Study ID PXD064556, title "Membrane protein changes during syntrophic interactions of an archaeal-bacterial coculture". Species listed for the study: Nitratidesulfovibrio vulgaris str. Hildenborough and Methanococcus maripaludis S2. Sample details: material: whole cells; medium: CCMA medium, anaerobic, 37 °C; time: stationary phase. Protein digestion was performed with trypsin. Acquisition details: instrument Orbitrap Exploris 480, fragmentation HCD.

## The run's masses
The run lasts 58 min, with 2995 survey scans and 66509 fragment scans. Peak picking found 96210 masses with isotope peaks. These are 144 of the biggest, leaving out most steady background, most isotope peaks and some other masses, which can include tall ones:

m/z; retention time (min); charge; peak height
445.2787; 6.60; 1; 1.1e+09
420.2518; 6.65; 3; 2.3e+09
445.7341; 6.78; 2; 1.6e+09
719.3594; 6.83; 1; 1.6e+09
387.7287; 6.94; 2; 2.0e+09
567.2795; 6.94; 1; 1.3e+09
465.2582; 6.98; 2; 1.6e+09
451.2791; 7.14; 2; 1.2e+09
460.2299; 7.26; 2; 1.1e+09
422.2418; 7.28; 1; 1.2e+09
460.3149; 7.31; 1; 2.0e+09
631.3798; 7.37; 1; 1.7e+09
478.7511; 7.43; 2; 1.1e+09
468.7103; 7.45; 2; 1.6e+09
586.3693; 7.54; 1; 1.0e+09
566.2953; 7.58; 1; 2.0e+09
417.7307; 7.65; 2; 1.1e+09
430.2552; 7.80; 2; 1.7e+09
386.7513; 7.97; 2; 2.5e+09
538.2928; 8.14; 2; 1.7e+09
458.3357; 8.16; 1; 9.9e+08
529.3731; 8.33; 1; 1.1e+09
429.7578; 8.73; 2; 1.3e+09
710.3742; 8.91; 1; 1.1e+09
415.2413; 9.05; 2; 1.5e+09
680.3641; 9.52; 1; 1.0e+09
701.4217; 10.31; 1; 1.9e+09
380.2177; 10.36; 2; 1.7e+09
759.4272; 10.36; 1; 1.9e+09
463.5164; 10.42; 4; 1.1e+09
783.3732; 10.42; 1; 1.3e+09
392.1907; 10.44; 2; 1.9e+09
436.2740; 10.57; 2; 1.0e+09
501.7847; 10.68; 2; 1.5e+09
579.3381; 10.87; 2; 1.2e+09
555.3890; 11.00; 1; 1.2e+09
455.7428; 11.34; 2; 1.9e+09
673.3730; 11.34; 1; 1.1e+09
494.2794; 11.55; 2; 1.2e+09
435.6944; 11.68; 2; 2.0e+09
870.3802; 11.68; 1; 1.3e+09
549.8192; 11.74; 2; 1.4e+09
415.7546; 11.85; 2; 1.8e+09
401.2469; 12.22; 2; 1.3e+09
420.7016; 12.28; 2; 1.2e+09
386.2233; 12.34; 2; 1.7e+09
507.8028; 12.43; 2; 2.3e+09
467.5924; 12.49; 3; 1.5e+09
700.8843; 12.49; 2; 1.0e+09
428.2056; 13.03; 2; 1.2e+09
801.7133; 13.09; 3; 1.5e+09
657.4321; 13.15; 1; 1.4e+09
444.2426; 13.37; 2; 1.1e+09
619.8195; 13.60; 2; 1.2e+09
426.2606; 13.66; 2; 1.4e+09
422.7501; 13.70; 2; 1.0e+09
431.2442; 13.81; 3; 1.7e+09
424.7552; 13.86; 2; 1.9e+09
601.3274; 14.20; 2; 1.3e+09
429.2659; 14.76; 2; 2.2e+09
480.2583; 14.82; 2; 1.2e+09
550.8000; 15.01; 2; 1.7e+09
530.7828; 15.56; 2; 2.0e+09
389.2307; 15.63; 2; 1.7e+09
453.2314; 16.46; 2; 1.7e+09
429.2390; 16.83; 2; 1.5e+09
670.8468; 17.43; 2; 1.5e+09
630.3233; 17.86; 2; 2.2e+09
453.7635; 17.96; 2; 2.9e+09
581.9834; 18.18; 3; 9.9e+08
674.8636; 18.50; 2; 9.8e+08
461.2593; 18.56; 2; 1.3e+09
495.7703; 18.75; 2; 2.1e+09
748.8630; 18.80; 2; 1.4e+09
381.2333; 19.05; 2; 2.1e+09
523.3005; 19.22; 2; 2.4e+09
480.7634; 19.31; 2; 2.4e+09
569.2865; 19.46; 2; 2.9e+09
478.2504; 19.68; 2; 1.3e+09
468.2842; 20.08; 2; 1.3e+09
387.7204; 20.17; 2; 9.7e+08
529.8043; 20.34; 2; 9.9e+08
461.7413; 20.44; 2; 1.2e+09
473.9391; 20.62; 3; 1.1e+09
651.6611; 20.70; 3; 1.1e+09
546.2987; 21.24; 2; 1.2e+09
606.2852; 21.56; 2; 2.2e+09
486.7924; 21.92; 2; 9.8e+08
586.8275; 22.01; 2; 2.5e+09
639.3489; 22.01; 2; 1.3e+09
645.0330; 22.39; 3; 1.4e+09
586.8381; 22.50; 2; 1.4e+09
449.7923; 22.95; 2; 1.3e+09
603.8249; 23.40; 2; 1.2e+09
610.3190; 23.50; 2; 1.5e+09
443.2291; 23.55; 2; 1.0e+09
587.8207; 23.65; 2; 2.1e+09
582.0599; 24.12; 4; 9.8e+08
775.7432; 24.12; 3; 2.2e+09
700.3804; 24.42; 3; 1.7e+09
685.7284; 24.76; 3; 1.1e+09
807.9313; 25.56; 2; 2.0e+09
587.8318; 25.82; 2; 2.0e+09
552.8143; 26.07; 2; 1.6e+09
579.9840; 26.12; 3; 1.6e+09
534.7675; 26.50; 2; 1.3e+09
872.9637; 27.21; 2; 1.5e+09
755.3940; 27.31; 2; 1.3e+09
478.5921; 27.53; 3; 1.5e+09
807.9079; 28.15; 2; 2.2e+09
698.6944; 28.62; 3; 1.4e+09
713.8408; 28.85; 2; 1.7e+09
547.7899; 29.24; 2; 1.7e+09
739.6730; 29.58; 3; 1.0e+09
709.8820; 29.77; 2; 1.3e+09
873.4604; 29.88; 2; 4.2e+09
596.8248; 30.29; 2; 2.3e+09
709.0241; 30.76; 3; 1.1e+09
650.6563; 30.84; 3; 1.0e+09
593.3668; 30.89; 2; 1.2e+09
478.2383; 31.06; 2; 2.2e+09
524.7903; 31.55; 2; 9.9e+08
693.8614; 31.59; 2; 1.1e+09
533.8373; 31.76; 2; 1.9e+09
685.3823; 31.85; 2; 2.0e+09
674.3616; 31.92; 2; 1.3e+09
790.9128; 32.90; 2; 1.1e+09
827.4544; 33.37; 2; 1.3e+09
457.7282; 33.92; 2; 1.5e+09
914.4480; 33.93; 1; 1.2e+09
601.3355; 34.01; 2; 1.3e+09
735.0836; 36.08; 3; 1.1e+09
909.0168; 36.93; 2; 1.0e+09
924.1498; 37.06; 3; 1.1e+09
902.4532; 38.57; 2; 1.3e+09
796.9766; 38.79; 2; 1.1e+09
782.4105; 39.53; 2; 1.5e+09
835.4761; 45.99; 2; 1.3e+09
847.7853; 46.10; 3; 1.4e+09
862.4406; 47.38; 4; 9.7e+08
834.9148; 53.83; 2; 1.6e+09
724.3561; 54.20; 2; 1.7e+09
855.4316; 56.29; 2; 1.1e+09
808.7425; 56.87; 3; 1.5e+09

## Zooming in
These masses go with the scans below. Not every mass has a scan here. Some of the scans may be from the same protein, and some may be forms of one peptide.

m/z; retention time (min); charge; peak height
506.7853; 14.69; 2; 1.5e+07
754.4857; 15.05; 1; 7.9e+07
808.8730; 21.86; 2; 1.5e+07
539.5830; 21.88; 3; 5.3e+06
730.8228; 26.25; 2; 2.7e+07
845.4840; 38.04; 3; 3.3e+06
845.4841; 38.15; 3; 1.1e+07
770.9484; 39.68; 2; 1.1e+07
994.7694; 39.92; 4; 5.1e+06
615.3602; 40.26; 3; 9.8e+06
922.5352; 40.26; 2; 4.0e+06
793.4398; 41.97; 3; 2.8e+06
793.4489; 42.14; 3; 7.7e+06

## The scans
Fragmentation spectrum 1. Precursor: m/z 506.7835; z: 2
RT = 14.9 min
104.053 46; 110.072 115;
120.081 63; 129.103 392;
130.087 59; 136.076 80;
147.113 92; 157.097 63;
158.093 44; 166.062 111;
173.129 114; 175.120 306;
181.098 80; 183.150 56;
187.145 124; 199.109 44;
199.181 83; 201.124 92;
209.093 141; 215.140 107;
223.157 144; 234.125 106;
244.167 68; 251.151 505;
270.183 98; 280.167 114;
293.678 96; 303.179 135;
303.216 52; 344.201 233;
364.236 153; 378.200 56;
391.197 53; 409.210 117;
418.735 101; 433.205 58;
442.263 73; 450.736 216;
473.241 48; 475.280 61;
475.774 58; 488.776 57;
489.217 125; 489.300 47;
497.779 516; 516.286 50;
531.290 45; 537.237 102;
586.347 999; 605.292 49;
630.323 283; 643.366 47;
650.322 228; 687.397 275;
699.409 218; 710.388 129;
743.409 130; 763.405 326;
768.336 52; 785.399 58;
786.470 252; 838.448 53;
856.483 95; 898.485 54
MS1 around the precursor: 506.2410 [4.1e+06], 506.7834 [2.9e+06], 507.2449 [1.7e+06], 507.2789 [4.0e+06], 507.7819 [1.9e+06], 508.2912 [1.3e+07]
Ion assignments:
175.120  y(1)
303.216  y(2)
489.300  y(3)
586.347  y(4)
293.678  y(4)++
687.397  y(5)
344.201  y(5)++
786.470  y(6)
442.263  y(7)++
838.448  b(7)
158.093  y(1)-NH3
209.093  b(2)-H2O
409.210  b(4)-H2O
199.109  a(2)
497.779  p-H2O++
Best candidate: EPVTPWKR
Confidence: 99%
From: Pyruvate flavodoxin/ferredoxin oxidoreductase, thiamine diP-binding domain protein (DVU_3349, Q725S5, Nitratidesulfovibrio vulgaris)

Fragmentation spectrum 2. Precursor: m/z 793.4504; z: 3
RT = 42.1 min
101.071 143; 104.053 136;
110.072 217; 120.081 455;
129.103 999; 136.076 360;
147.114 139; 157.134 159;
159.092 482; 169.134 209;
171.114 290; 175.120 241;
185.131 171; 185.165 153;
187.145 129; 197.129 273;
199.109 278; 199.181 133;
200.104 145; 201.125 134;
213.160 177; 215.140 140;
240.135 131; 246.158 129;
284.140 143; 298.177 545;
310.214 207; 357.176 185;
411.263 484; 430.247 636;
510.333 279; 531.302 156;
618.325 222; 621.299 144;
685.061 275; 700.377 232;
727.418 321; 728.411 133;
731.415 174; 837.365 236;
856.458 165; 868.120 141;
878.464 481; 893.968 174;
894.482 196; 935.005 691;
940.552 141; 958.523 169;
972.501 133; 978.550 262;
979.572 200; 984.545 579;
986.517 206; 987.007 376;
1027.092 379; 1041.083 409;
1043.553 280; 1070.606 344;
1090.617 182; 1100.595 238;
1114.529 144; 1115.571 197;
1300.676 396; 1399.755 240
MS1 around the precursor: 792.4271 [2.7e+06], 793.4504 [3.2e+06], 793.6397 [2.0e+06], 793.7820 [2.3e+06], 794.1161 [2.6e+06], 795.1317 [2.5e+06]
Ion assignments:
147.114  y(1)
430.247  y(3)
727.418  y(6)
856.458  y(7)
1300.676  y(11)
1399.755  y(12)
700.377  y(12)++
878.464  y(16)++
935.005  y(17)++
1041.083  y(19)++
1090.617  y(20)++
199.109  b(2)
298.177  b(3)
411.263  b(4)
510.333  b(5)
129.103  y(1)-H2O
171.114  a(2)
157.134  int(AI-CO)
169.134  int(PV-CO)
185.131  int(AI)
185.165  int(VL-CO)
197.129  int(PV)
201.125  int(VT)
213.160  int(VL)
284.140  int(PW)
310.214  int(PVL)
357.176  int(LGDA)
101.071  immonium Q
104.053  immonium M
159.092  immonium W
Best candidate: TPVLVLGDAIVGQMKEPVTPWK
Confidence: 99%
From: Pyruvate flavodoxin/ferredoxin oxidoreductase, thiamine diP-binding domain protein (DVU_3349, Q725S5, Nitratidesulfovibrio vulgaris)

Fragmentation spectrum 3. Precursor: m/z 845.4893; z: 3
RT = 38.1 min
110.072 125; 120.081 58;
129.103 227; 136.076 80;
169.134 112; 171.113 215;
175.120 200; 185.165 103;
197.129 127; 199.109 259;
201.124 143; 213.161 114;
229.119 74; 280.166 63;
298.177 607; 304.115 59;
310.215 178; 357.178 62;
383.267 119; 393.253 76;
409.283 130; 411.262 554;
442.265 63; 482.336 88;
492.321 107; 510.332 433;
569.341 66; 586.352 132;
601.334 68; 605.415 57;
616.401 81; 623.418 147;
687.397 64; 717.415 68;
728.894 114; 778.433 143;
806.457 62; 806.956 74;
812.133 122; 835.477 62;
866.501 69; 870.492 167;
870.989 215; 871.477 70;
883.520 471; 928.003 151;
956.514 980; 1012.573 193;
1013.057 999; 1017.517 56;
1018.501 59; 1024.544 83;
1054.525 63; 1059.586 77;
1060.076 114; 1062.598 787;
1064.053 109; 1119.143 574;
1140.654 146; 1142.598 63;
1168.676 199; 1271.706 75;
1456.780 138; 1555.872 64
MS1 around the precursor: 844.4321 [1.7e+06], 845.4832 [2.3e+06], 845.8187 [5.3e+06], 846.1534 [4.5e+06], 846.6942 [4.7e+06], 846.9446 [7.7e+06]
Against scan 2, the neutral mass is about 156.12 Da heavier. Recurring here: that scan's b(2), b(3), b(4) and b(5). Shifted by that mass, divided by the ion's charge: that scan's y(3) to 586.352 (y(4) here), y(6) to 883.520 (y(7) here), y(7) to 1012.573 (y(8) here), y(11) to 1456.780 (y(12) here), y(12)++ to 778.433 (y(13)++ here).
Ion assignments:
175.120  y(1)
586.352  y(4)
687.397  y(5)
883.520  y(7)
442.265  y(7)++
1012.573  y(8)
1140.654  y(9)
1271.706  y(10)
1456.780  y(12)
728.894  y(12)++
778.433  y(13)++
870.492  y(15)++
928.003  y(16)++
956.514  y(17)++
1013.057  y(18)++
1062.598  y(19)++
1119.143  y(20)++
1168.676  y(21)++
199.109  b(2)
298.177  b(3)
411.262  b(4)
510.332  b(5)
623.418  b(6)
866.501  b(9)
280.166  b(3)-H2O
393.253  b(4)-H2O
492.321  b(5)-H2O
171.113  a(2)
383.267  a(4)
482.336  a(5)
169.134  int(PV-CO)
185.165  int(VL-CO)
197.129  int(PV)
201.124  int(VT)
213.161  int(VL)
310.215  int(PVL)
357.178  int(LGDA)
409.283  int(PVLV)
870.989  y(15)++ iso1
Best candidate: TPVLVLGDAIVGQMKEPVTPWKR
Confidence: 90%
From: Pyruvate flavodoxin/ferredoxin oxidoreductase, thiamine diP-binding domain protein (DVU_3349, Q725S5, Nitratidesulfovibrio vulgaris)

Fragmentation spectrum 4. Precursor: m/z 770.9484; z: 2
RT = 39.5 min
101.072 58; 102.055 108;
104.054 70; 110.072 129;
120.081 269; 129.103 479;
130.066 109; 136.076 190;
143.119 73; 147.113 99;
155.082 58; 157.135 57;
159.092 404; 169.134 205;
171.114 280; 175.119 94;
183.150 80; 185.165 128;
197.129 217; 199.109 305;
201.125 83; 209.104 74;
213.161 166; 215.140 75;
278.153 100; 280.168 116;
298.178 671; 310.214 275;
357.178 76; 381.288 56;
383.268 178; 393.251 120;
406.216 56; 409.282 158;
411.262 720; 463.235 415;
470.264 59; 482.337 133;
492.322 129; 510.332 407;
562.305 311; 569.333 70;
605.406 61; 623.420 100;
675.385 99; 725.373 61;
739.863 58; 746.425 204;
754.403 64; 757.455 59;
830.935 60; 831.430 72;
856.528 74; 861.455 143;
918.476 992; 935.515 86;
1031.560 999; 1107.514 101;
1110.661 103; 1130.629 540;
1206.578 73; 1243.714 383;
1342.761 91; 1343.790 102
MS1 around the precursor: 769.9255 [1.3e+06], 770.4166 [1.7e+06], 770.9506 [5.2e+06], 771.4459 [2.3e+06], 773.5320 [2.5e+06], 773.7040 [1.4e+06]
Compared with scan 2, this peptide measures about 837.45 Da lighter. Shared peaks include scan 2's b(2), b(3), b(4), b(5) and y(1). Shifted by that mass: scan 2's y(11) to 463.235 (y(4) here), y(12) to 562.305 (y(5) here).
Ion assignments:
147.113  y(1)
278.153  y(2)
406.216  y(3)
463.235  y(4)
562.305  y(5)
675.385  y(6)
746.425  y(7)
861.455  y(8)
918.476  y(9)
1031.560  y(10)
1130.629  y(11)
1243.714  y(12)
199.109  b(2)
298.178  b(3)
411.262  b(4)
510.332  b(5)
623.420  b(6)
129.103  y(1)-H2O
280.168  b(3)-H2O
393.251  b(4)-H2O
492.322  b(5)-H2O
605.406  b(6)-H2O
171.114  a(2)
383.268  a(4)
482.337  a(5)
169.134  int(PV-CO)
185.165  int(VL-CO)
197.129  int(PV)
213.161  int(VL)
310.214  int(PVL)
357.178  int(LGDA)
409.282  int(PVLV)
101.072  immonium Q
104.054  immonium M
Best candidate: TPVLVLGDAIVGQMK
Confidence: 99%
From: Pyruvate flavodoxin/ferredoxin oxidoreductase, thiamine diP-binding domain protein (DVU_3349, Q725S5, Nitratidesulfovibrio vulgaris)

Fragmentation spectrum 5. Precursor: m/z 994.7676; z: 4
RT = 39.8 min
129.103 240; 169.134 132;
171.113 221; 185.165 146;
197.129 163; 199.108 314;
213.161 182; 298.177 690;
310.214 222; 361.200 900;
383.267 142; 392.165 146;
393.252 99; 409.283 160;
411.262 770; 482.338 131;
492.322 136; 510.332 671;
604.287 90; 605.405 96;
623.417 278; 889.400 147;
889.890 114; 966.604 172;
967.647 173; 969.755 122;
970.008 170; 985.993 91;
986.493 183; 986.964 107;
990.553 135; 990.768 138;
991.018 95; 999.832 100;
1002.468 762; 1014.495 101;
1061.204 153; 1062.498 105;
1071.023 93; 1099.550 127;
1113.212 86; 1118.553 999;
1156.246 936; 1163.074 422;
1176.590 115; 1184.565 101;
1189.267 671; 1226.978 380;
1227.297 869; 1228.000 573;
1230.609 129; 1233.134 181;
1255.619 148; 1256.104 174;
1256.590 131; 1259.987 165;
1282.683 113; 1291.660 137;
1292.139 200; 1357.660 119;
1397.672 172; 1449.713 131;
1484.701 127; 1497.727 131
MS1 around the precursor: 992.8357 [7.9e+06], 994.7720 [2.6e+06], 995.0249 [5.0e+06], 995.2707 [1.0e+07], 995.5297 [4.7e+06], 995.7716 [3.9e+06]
Relative to scan 3, the neutral mass is about 1441.60 Da heavier. Shared peaks include scan 3's b(2), b(3), b(4), b(5) and b(6). Moved by the same mass, divided by the ion's charge: scan 3's y(7)++ to 1163.074 (y(20)++ here), y(12)++ to 1449.713 (y(25)++ here).
Ion assignments:
361.200  y(2)
604.287  y(5)
1002.468  y(9)
1014.495  y(17)++
1163.074  y(20)++
1449.713  y(25)++
999.832  y(26)+++
1061.204  y(28)+++
1099.550  y(29)+++
1118.553  y(30)+++
1156.246  y(31)+++
1189.267  y(32)+++
1226.978  y(33)+++
1259.987  y(34)+++
199.108  b(2)
298.177  b(3)
411.262  b(4)
510.332  b(5)
623.417  b(6)
393.252  b(4)-H2O
492.322  b(5)-H2O
605.405  b(6)-H2O
171.113  a(2)
383.267  a(4)
482.338  a(5)
169.134  int(PV-CO)
185.165  int(VL-CO)
197.129  int(PV)
213.161  int(VL)
310.214  int(PVL)
409.283  int(PVLV)
Best candidate: TPVLVLGDAIVGQMKEPVTPWKRDDLDPATEGADWR
Confidence: 90%
From: Pyruvate flavodoxin/ferredoxin oxidoreductase, thiamine diP-binding domain protein (DVU_3349, Q725S5, Nitratidesulfovibrio vulgaris)

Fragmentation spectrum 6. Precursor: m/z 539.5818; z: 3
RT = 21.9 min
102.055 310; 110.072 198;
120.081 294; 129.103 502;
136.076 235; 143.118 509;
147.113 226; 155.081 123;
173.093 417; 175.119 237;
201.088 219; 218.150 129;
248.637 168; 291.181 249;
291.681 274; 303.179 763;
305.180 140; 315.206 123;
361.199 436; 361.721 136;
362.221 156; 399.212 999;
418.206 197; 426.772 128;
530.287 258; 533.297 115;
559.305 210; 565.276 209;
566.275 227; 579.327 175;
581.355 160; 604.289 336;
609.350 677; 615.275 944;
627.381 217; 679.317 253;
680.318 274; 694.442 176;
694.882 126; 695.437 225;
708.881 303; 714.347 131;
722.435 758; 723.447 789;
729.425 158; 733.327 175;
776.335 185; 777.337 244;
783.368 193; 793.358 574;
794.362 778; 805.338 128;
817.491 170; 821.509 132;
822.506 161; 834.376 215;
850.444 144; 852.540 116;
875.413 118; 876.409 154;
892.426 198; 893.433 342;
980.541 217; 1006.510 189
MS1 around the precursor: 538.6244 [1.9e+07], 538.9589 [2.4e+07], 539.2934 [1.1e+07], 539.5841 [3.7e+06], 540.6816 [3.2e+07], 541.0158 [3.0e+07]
Ion assignments:
175.119  y(1)
361.199  y(2)
604.289  y(5)
733.327  y(6)
834.376  y(7)
615.275  b(5)
783.368  b(7)
102.055  immonium E
Best candidate: RDDLDPATEGADWR
Confidence: 90%
From: Pyruvate flavodoxin/ferredoxin oxidoreductase, thiamine diP-binding domain protein (DVU_3349, Q725S5, Nitratidesulfovibrio vulgaris)
Likely co-fragmented peptide: NRQPLLVNNFDQR (3+, m/z 538.62): y(2) 303.179, b(3) 399.212, y(3) 418.206, y(4) 565.276, b(5) 609.350, y(5) 679.317, b(6) 722.435, y(6) 793.358, y(7) 892.426

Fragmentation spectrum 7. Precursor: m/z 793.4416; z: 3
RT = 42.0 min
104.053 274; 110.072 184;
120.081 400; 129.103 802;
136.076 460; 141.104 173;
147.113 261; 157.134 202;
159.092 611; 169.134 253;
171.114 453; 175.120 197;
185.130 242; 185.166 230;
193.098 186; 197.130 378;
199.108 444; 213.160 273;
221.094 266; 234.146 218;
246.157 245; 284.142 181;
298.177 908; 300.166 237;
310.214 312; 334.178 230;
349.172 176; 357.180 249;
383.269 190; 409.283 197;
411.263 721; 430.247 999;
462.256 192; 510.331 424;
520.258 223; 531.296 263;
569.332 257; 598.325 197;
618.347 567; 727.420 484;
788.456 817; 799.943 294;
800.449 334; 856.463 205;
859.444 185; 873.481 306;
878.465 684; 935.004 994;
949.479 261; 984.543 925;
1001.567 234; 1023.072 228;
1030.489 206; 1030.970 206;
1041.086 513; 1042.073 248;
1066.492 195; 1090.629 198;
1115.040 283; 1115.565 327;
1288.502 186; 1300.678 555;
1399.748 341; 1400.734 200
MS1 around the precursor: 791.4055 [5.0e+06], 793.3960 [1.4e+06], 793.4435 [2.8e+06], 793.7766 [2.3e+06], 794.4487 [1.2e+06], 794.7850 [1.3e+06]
Same precursor as scan 2 and at about the same time. Recurring here: scan 2's y(6), y(7), y(11), y(12), y(16)++, y(17)++, y(19)++ and y(20)++.
Ion assignments:
147.113  y(1)
430.247  y(3)
531.296  y(4)
727.420  y(6)
856.463  y(7)
1300.678  y(11)
1399.748  y(12)
878.465  y(16)++
935.004  y(17)++
1041.086  y(19)++
1090.629  y(20)++
199.108  b(2)
298.177  b(3)
411.263  b(4)
510.331  b(5)
129.103  y(1)-H2O
171.114  a(2)
383.269  a(4)
157.134  int(AI-CO)
169.134  int(PV-CO)
185.130  int(AI)
185.166  int(VL-CO)
197.130  int(PV)
213.160  int(VL)
284.142  int(PW)
310.214  int(PVL)
357.180  int(LGDA)
409.283  int(PVLV)
104.053  immonium M
159.092  immonium W
Best candidate: TPVLVLGDAIVGQMKEPVTPWK
Confidence: 90%
From: Pyruvate flavodoxin/ferredoxin oxidoreductase, thiamine diP-binding domain protein (DVU_3349, Q725S5, Nitratidesulfovibrio vulgaris)
Likely co-fragmented peptide: GYIWLFPKGDTVNVGIGVIDSK (3+, m/z 793.44): b(2) 221.094, y(2) 234.146, b(3) 334.178, y(3) 349.172, y(4) 462.256, b(4) 520.258, y(6) 618.347, y(8) 788.456, y(10) 1001.567

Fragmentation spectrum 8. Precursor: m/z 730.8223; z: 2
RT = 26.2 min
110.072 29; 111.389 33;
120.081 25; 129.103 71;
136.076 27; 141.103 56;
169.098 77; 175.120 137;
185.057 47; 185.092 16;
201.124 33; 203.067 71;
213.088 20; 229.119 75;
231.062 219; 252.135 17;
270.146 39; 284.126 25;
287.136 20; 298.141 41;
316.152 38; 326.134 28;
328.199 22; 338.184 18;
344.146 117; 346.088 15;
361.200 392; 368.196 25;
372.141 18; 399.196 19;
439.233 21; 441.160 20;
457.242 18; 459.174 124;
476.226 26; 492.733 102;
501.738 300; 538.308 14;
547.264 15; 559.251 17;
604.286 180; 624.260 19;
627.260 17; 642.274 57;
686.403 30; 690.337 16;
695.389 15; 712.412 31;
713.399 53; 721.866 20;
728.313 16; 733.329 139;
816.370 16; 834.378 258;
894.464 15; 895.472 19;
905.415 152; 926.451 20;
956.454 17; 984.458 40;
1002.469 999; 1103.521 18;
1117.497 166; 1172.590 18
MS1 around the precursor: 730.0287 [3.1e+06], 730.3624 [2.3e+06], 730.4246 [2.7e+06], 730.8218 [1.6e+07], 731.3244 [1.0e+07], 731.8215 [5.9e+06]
Compared with scan 6, the neutral mass is about 156.09 Da lighter. Recurring here: that scan's y(1), y(2), y(5), y(6) and y(7). Moved by the same mass: scan 6's b(5) to 459.174 (b(4) here), b(7) to 627.260 (b(6) here).
Ion assignments:
175.120  y(1)
361.200  y(2)
476.226  y(3)
547.264  y(4)
604.286  y(5)
733.329  y(6)
834.378  y(7)
905.415  y(8)
1002.469  y(9)
501.738  y(9)++
1117.497  y(10)
559.251  y(10)++
231.062  b(2)
344.146  b(3)
459.174  b(4)
627.260  b(6)
728.313  b(7)
816.370  y(7)-H2O
984.458  y(9)-H2O
492.733  y(9)-H2O++
326.134  b(3)-H2O
441.160  b(4)-H2O
203.067  a(2)
316.152  a(3)
141.103  int(PA-CO)
169.098  int(PA)
185.092  int(DP-CO)
201.124  int(DL-CO)
213.088  int(DP)
229.119  int(DL)
252.135  int(PAT-H2O)
270.146  int(PAT)
284.126  int(DPA)
Best candidate: DDLDPATEGADWR
Confidence: 99%
From: Pyruvate flavodoxin/ferredoxin oxidoreductase, thiamine diP-binding domain protein (DVU_3349, Q725S5, Nitratidesulfovibrio vulgaris)

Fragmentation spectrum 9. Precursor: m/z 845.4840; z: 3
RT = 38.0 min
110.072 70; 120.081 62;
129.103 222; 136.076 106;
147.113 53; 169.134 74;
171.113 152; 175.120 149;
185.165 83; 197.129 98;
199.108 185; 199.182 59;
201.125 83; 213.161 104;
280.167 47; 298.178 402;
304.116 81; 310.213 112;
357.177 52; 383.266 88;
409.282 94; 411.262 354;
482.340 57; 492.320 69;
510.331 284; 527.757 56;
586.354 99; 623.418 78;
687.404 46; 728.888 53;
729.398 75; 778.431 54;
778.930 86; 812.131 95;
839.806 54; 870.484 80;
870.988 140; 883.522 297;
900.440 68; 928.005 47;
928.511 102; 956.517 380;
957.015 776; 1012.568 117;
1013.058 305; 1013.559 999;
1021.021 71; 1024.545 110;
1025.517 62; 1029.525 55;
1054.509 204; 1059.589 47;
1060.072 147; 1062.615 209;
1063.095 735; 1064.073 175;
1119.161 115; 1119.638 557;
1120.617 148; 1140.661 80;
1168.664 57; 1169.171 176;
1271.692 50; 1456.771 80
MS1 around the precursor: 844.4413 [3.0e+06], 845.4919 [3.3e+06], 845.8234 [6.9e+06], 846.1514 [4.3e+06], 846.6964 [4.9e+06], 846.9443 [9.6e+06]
Same precursor as scan 3 and at about the same time. Recurring here: scan 3's y(12), y(12)++, y(13)++, y(15)++, y(16)++, y(17)++, y(18)++ and y(21)++.
Ion assignments:
175.120  y(1)
586.354  y(4)
687.404  y(5)
883.522  y(7)
1012.568  y(8)
1140.661  y(9)
1271.692  y(10)
1456.771  y(12)
728.888  y(12)++
778.431  y(13)++
870.484  y(15)++
928.005  y(16)++
956.517  y(17)++
1013.058  y(18)++
1168.664  y(21)++
199.108  b(2)
298.178  b(3)
411.262  b(4)
510.331  b(5)
623.418  b(6)
280.167  b(3)-H2O
492.320  b(5)-H2O
171.113  a(2)
383.266  a(4)
482.340  a(5)
839.806  p-NH3+++
310.213  int(PVL)
357.177  int(LGDA)
409.282  int(PVLV)
778.930  y(13)++ iso1
870.988  y(15)++ iso1
928.511  y(16)++ iso1
957.015  y(17)++ iso1
Best candidate: TPVLVLGDAIVGQMKEPVTPWKR
Confidence: 99%
From: Pyruvate flavodoxin/ferredoxin oxidoreductase, thiamine diP-binding domain protein (DVU_3349, Q725S5, Nitratidesulfovibrio vulgaris)

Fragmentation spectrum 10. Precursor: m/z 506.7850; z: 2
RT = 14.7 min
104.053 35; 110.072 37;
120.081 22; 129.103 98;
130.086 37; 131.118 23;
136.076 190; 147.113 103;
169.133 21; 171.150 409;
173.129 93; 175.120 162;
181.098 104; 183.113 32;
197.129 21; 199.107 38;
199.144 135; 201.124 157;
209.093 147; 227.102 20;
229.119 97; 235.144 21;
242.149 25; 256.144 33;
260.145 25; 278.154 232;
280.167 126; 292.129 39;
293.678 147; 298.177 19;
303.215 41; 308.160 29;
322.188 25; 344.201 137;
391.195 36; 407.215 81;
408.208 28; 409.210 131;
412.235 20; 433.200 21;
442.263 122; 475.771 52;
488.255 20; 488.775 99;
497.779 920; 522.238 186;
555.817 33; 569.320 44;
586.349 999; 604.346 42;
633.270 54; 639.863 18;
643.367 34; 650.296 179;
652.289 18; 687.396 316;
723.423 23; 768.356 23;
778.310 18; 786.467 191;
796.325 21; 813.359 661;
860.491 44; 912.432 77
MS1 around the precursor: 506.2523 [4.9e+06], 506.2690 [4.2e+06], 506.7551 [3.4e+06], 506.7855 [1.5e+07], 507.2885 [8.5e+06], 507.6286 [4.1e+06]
The same precursor as scan 1 and at about the same time. Recurring here: that scan's y(1), y(2), y(4), y(4)++, y(5), y(5)++, y(6) and y(7)++.
Ion assignments:
175.120  y(1)
303.215  y(2)
586.349  y(4)
293.678  y(4)++
687.396  y(5)
344.201  y(5)++
786.467  y(6)
442.263  y(7)++
227.102  b(2)
569.320  y(4)-NH3
209.093  b(2)-H2O
308.160  b(3)-H2O
409.210  b(4)-H2O
199.107  a(2)
298.177  a(3)
497.779  p-H2O++
169.133  int(PV-CO)
173.129  int(VT-CO)
183.113  int(VT-H2O)
197.129  int(PV)
201.124  int(VT)
412.235  int(PWK)
Best candidate: EPVTPWKR
Confidence: 99%
From: Pyruvate flavodoxin/ferredoxin oxidoreductase, thiamine diP-binding domain protein (DVU_3349, Q725S5, Nitratidesulfovibrio vulgaris)
Likely co-fragmented peptide: VVYQDMTR (2+, m/z 506.25): b(2) 199.144, y(4) 522.238, y(5) 650.296, y(6) 813.359, y(7) 912.432

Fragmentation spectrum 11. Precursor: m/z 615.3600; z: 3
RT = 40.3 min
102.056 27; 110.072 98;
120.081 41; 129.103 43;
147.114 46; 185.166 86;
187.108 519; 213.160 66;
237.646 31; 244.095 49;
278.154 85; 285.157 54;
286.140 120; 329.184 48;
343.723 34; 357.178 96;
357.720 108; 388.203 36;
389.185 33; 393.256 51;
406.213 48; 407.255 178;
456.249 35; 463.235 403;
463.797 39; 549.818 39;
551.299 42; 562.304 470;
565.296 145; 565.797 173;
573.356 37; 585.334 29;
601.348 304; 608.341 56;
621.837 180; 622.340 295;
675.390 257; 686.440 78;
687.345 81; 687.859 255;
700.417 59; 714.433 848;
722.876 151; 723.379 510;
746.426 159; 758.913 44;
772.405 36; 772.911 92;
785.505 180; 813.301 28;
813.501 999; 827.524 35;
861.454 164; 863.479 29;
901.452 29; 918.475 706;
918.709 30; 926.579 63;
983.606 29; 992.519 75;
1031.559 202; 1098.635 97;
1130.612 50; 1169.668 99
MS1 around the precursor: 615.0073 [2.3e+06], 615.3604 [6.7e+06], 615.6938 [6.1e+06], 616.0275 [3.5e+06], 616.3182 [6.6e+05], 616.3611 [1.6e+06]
Relative to scan 4, the neutral mass is about 303.18 Da heavier. Shared peaks include that scan's y(3), y(4), y(5), y(6), y(7), y(8), y(9) and y(10). Shifted by that mass: that scan's b(3) to 601.348 (b(5) here), b(4) to 714.433 (b(6) here), b(5) to 813.501 (b(7) here), b(6) to 926.579 (b(8) here).
Ion assignments:
147.114  y(1)
278.154  y(2)
406.213  y(3)
463.235  y(4)
562.304  y(5)
675.390  y(6)
746.426  y(7)
861.454  y(8)
918.475  y(9)
1031.559  y(10)
601.348  b(5)
714.433  b(6)
357.720  b(6)++
813.501  b(7)
407.255  b(7)++
926.579  b(8)
463.797  b(8)++
983.606  b(9)
1098.635  b(10)
549.818  b(10)++
1169.668  b(11)
585.334  b(11)++
129.103  y(1)-H2O
389.185  y(3)-NH3
901.452  y(9)-NH3
388.203  b(3)-NH3
573.356  a(5)
686.440  a(6)
785.505  a(7)
185.166  int(VL-CO)
213.160  int(VL)
244.095  int(GDA)
285.157  int(VGQ)
286.140  int(LGD)
357.178  int(LGDA)
120.081  immonium F
Best candidate: FRTPVLVLGDAIVGQMK
Confidence: 99%
From: Pyruvate flavodoxin/ferredoxin oxidoreductase, thiamine diP-binding domain protein (DVU_3349, Q725S5, Nitratidesulfovibrio vulgaris)

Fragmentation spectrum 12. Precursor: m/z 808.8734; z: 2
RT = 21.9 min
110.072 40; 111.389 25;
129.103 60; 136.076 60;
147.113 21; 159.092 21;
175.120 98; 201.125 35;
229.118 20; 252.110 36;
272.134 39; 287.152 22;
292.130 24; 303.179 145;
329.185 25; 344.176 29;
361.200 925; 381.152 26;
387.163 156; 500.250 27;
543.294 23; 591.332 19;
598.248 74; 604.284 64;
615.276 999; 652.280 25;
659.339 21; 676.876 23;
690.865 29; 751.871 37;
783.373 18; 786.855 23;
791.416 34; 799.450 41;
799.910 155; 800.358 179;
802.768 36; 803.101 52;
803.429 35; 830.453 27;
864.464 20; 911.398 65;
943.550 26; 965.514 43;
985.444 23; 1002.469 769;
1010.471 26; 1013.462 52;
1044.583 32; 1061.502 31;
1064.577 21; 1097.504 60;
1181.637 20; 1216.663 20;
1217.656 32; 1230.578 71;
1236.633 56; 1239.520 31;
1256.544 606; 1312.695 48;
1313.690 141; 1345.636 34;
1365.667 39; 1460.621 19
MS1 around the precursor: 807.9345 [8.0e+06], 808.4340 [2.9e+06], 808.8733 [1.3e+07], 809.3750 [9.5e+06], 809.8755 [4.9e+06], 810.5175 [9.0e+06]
The same neutral mass as scan 6, at another charge and at about the same time. Shared peaks include scan 6's b(5), b(7), y(1), y(2) and y(5).
Ion assignments:
175.120  y(1)
361.200  y(2)
604.284  y(5)
1002.469  y(9)
1230.578  y(11)
1460.621  y(13)
272.134  b(2)
387.163  b(3)
500.250  b(4)
615.276  b(5)
783.373  b(7)
1013.462  b(9)
1256.544  b(12)
344.176  y(2)-NH3
985.444  y(9)-NH3
598.248  b(5)-NH3
1239.520  b(12)-NH3
800.358  p-NH3++
201.125  int(DL-CO)
229.118  int(DL)
159.092  immonium W
Best candidate: RDDLDPATEGADWR
Confidence: 99%
From: Pyruvate flavodoxin/ferredoxin oxidoreductase, thiamine diP-binding domain protein (DVU_3349, Q725S5, Nitratidesulfovibrio vulgaris)

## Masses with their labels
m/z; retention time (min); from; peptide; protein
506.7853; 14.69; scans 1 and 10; EPVTPWKR; Pyruvate flavodoxin/ferredoxin oxidoreductase, thiamine diP-binding domain protein (Q725S5)
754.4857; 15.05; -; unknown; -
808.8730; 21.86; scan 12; RDDLDPATEGADWR; Pyruvate flavodoxin/ferredoxin oxidoreductase, thiamine diP-binding domain protein (Q725S5)
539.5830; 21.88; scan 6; RDDLDPATEGADWR; Pyruvate flavodoxin/ferredoxin oxidoreductase, thiamine diP-binding domain protein (Q725S5)
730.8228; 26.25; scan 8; DDLDPATEGADWR; Pyruvate flavodoxin/ferredoxin oxidoreductase, thiamine diP-binding domain protein (Q725S5)
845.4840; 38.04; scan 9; TPVLVLGDAIVGQMKEPVTPWKR; Pyruvate flavodoxin/ferredoxin oxidoreductase, thiamine diP-binding domain protein (Q725S5)
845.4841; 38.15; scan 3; TPVLVLGDAIVGQMKEPVTPWKR; Pyruvate flavodoxin/ferredoxin oxidoreductase, thiamine diP-binding domain protein (Q725S5)
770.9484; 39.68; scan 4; TPVLVLGDAIVGQMK; Pyruvate flavodoxin/ferredoxin oxidoreductase, thiamine diP-binding domain protein (Q725S5)
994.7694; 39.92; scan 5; TPVLVLGDAIVGQMKEPVTPWKRDDLDPATEGADWR; Pyruvate flavodoxin/ferredoxin oxidoreductase, thiamine diP-binding domain protein (Q725S5)
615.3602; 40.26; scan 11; FRTPVLVLGDAIVGQMK; Pyruvate flavodoxin/ferredoxin oxidoreductase, thiamine diP-binding domain protein (Q725S5)
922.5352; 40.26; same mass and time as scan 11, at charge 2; FRTPVLVLGDAIVGQMK; Pyruvate flavodoxin/ferredoxin oxidoreductase, thiamine diP-binding domain protein (Q725S5)
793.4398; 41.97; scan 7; TPVLVLGDAIVGQMKEPVTPWK; Pyruvate flavodoxin/ferredoxin oxidoreductase, thiamine diP-binding domain protein (Q725S5)
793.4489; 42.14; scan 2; TPVLVLGDAIVGQMKEPVTPWK; Pyruvate flavodoxin/ferredoxin oxidoreductase, thiamine diP-binding domain protein (Q725S5)

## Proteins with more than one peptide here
- Scans 1, 2, 3, 4, 5, 6, 7, 8, 9, 10, 11 and 12: 8 peptides of Pyruvate flavodoxin/ferredoxin oxidoreductase, thiamine diP-binding domain protein (DVU_3349, Q725S5, Nitratidesulfovibrio vulgaris). These scans cover residues 165-202 of its 357 residues.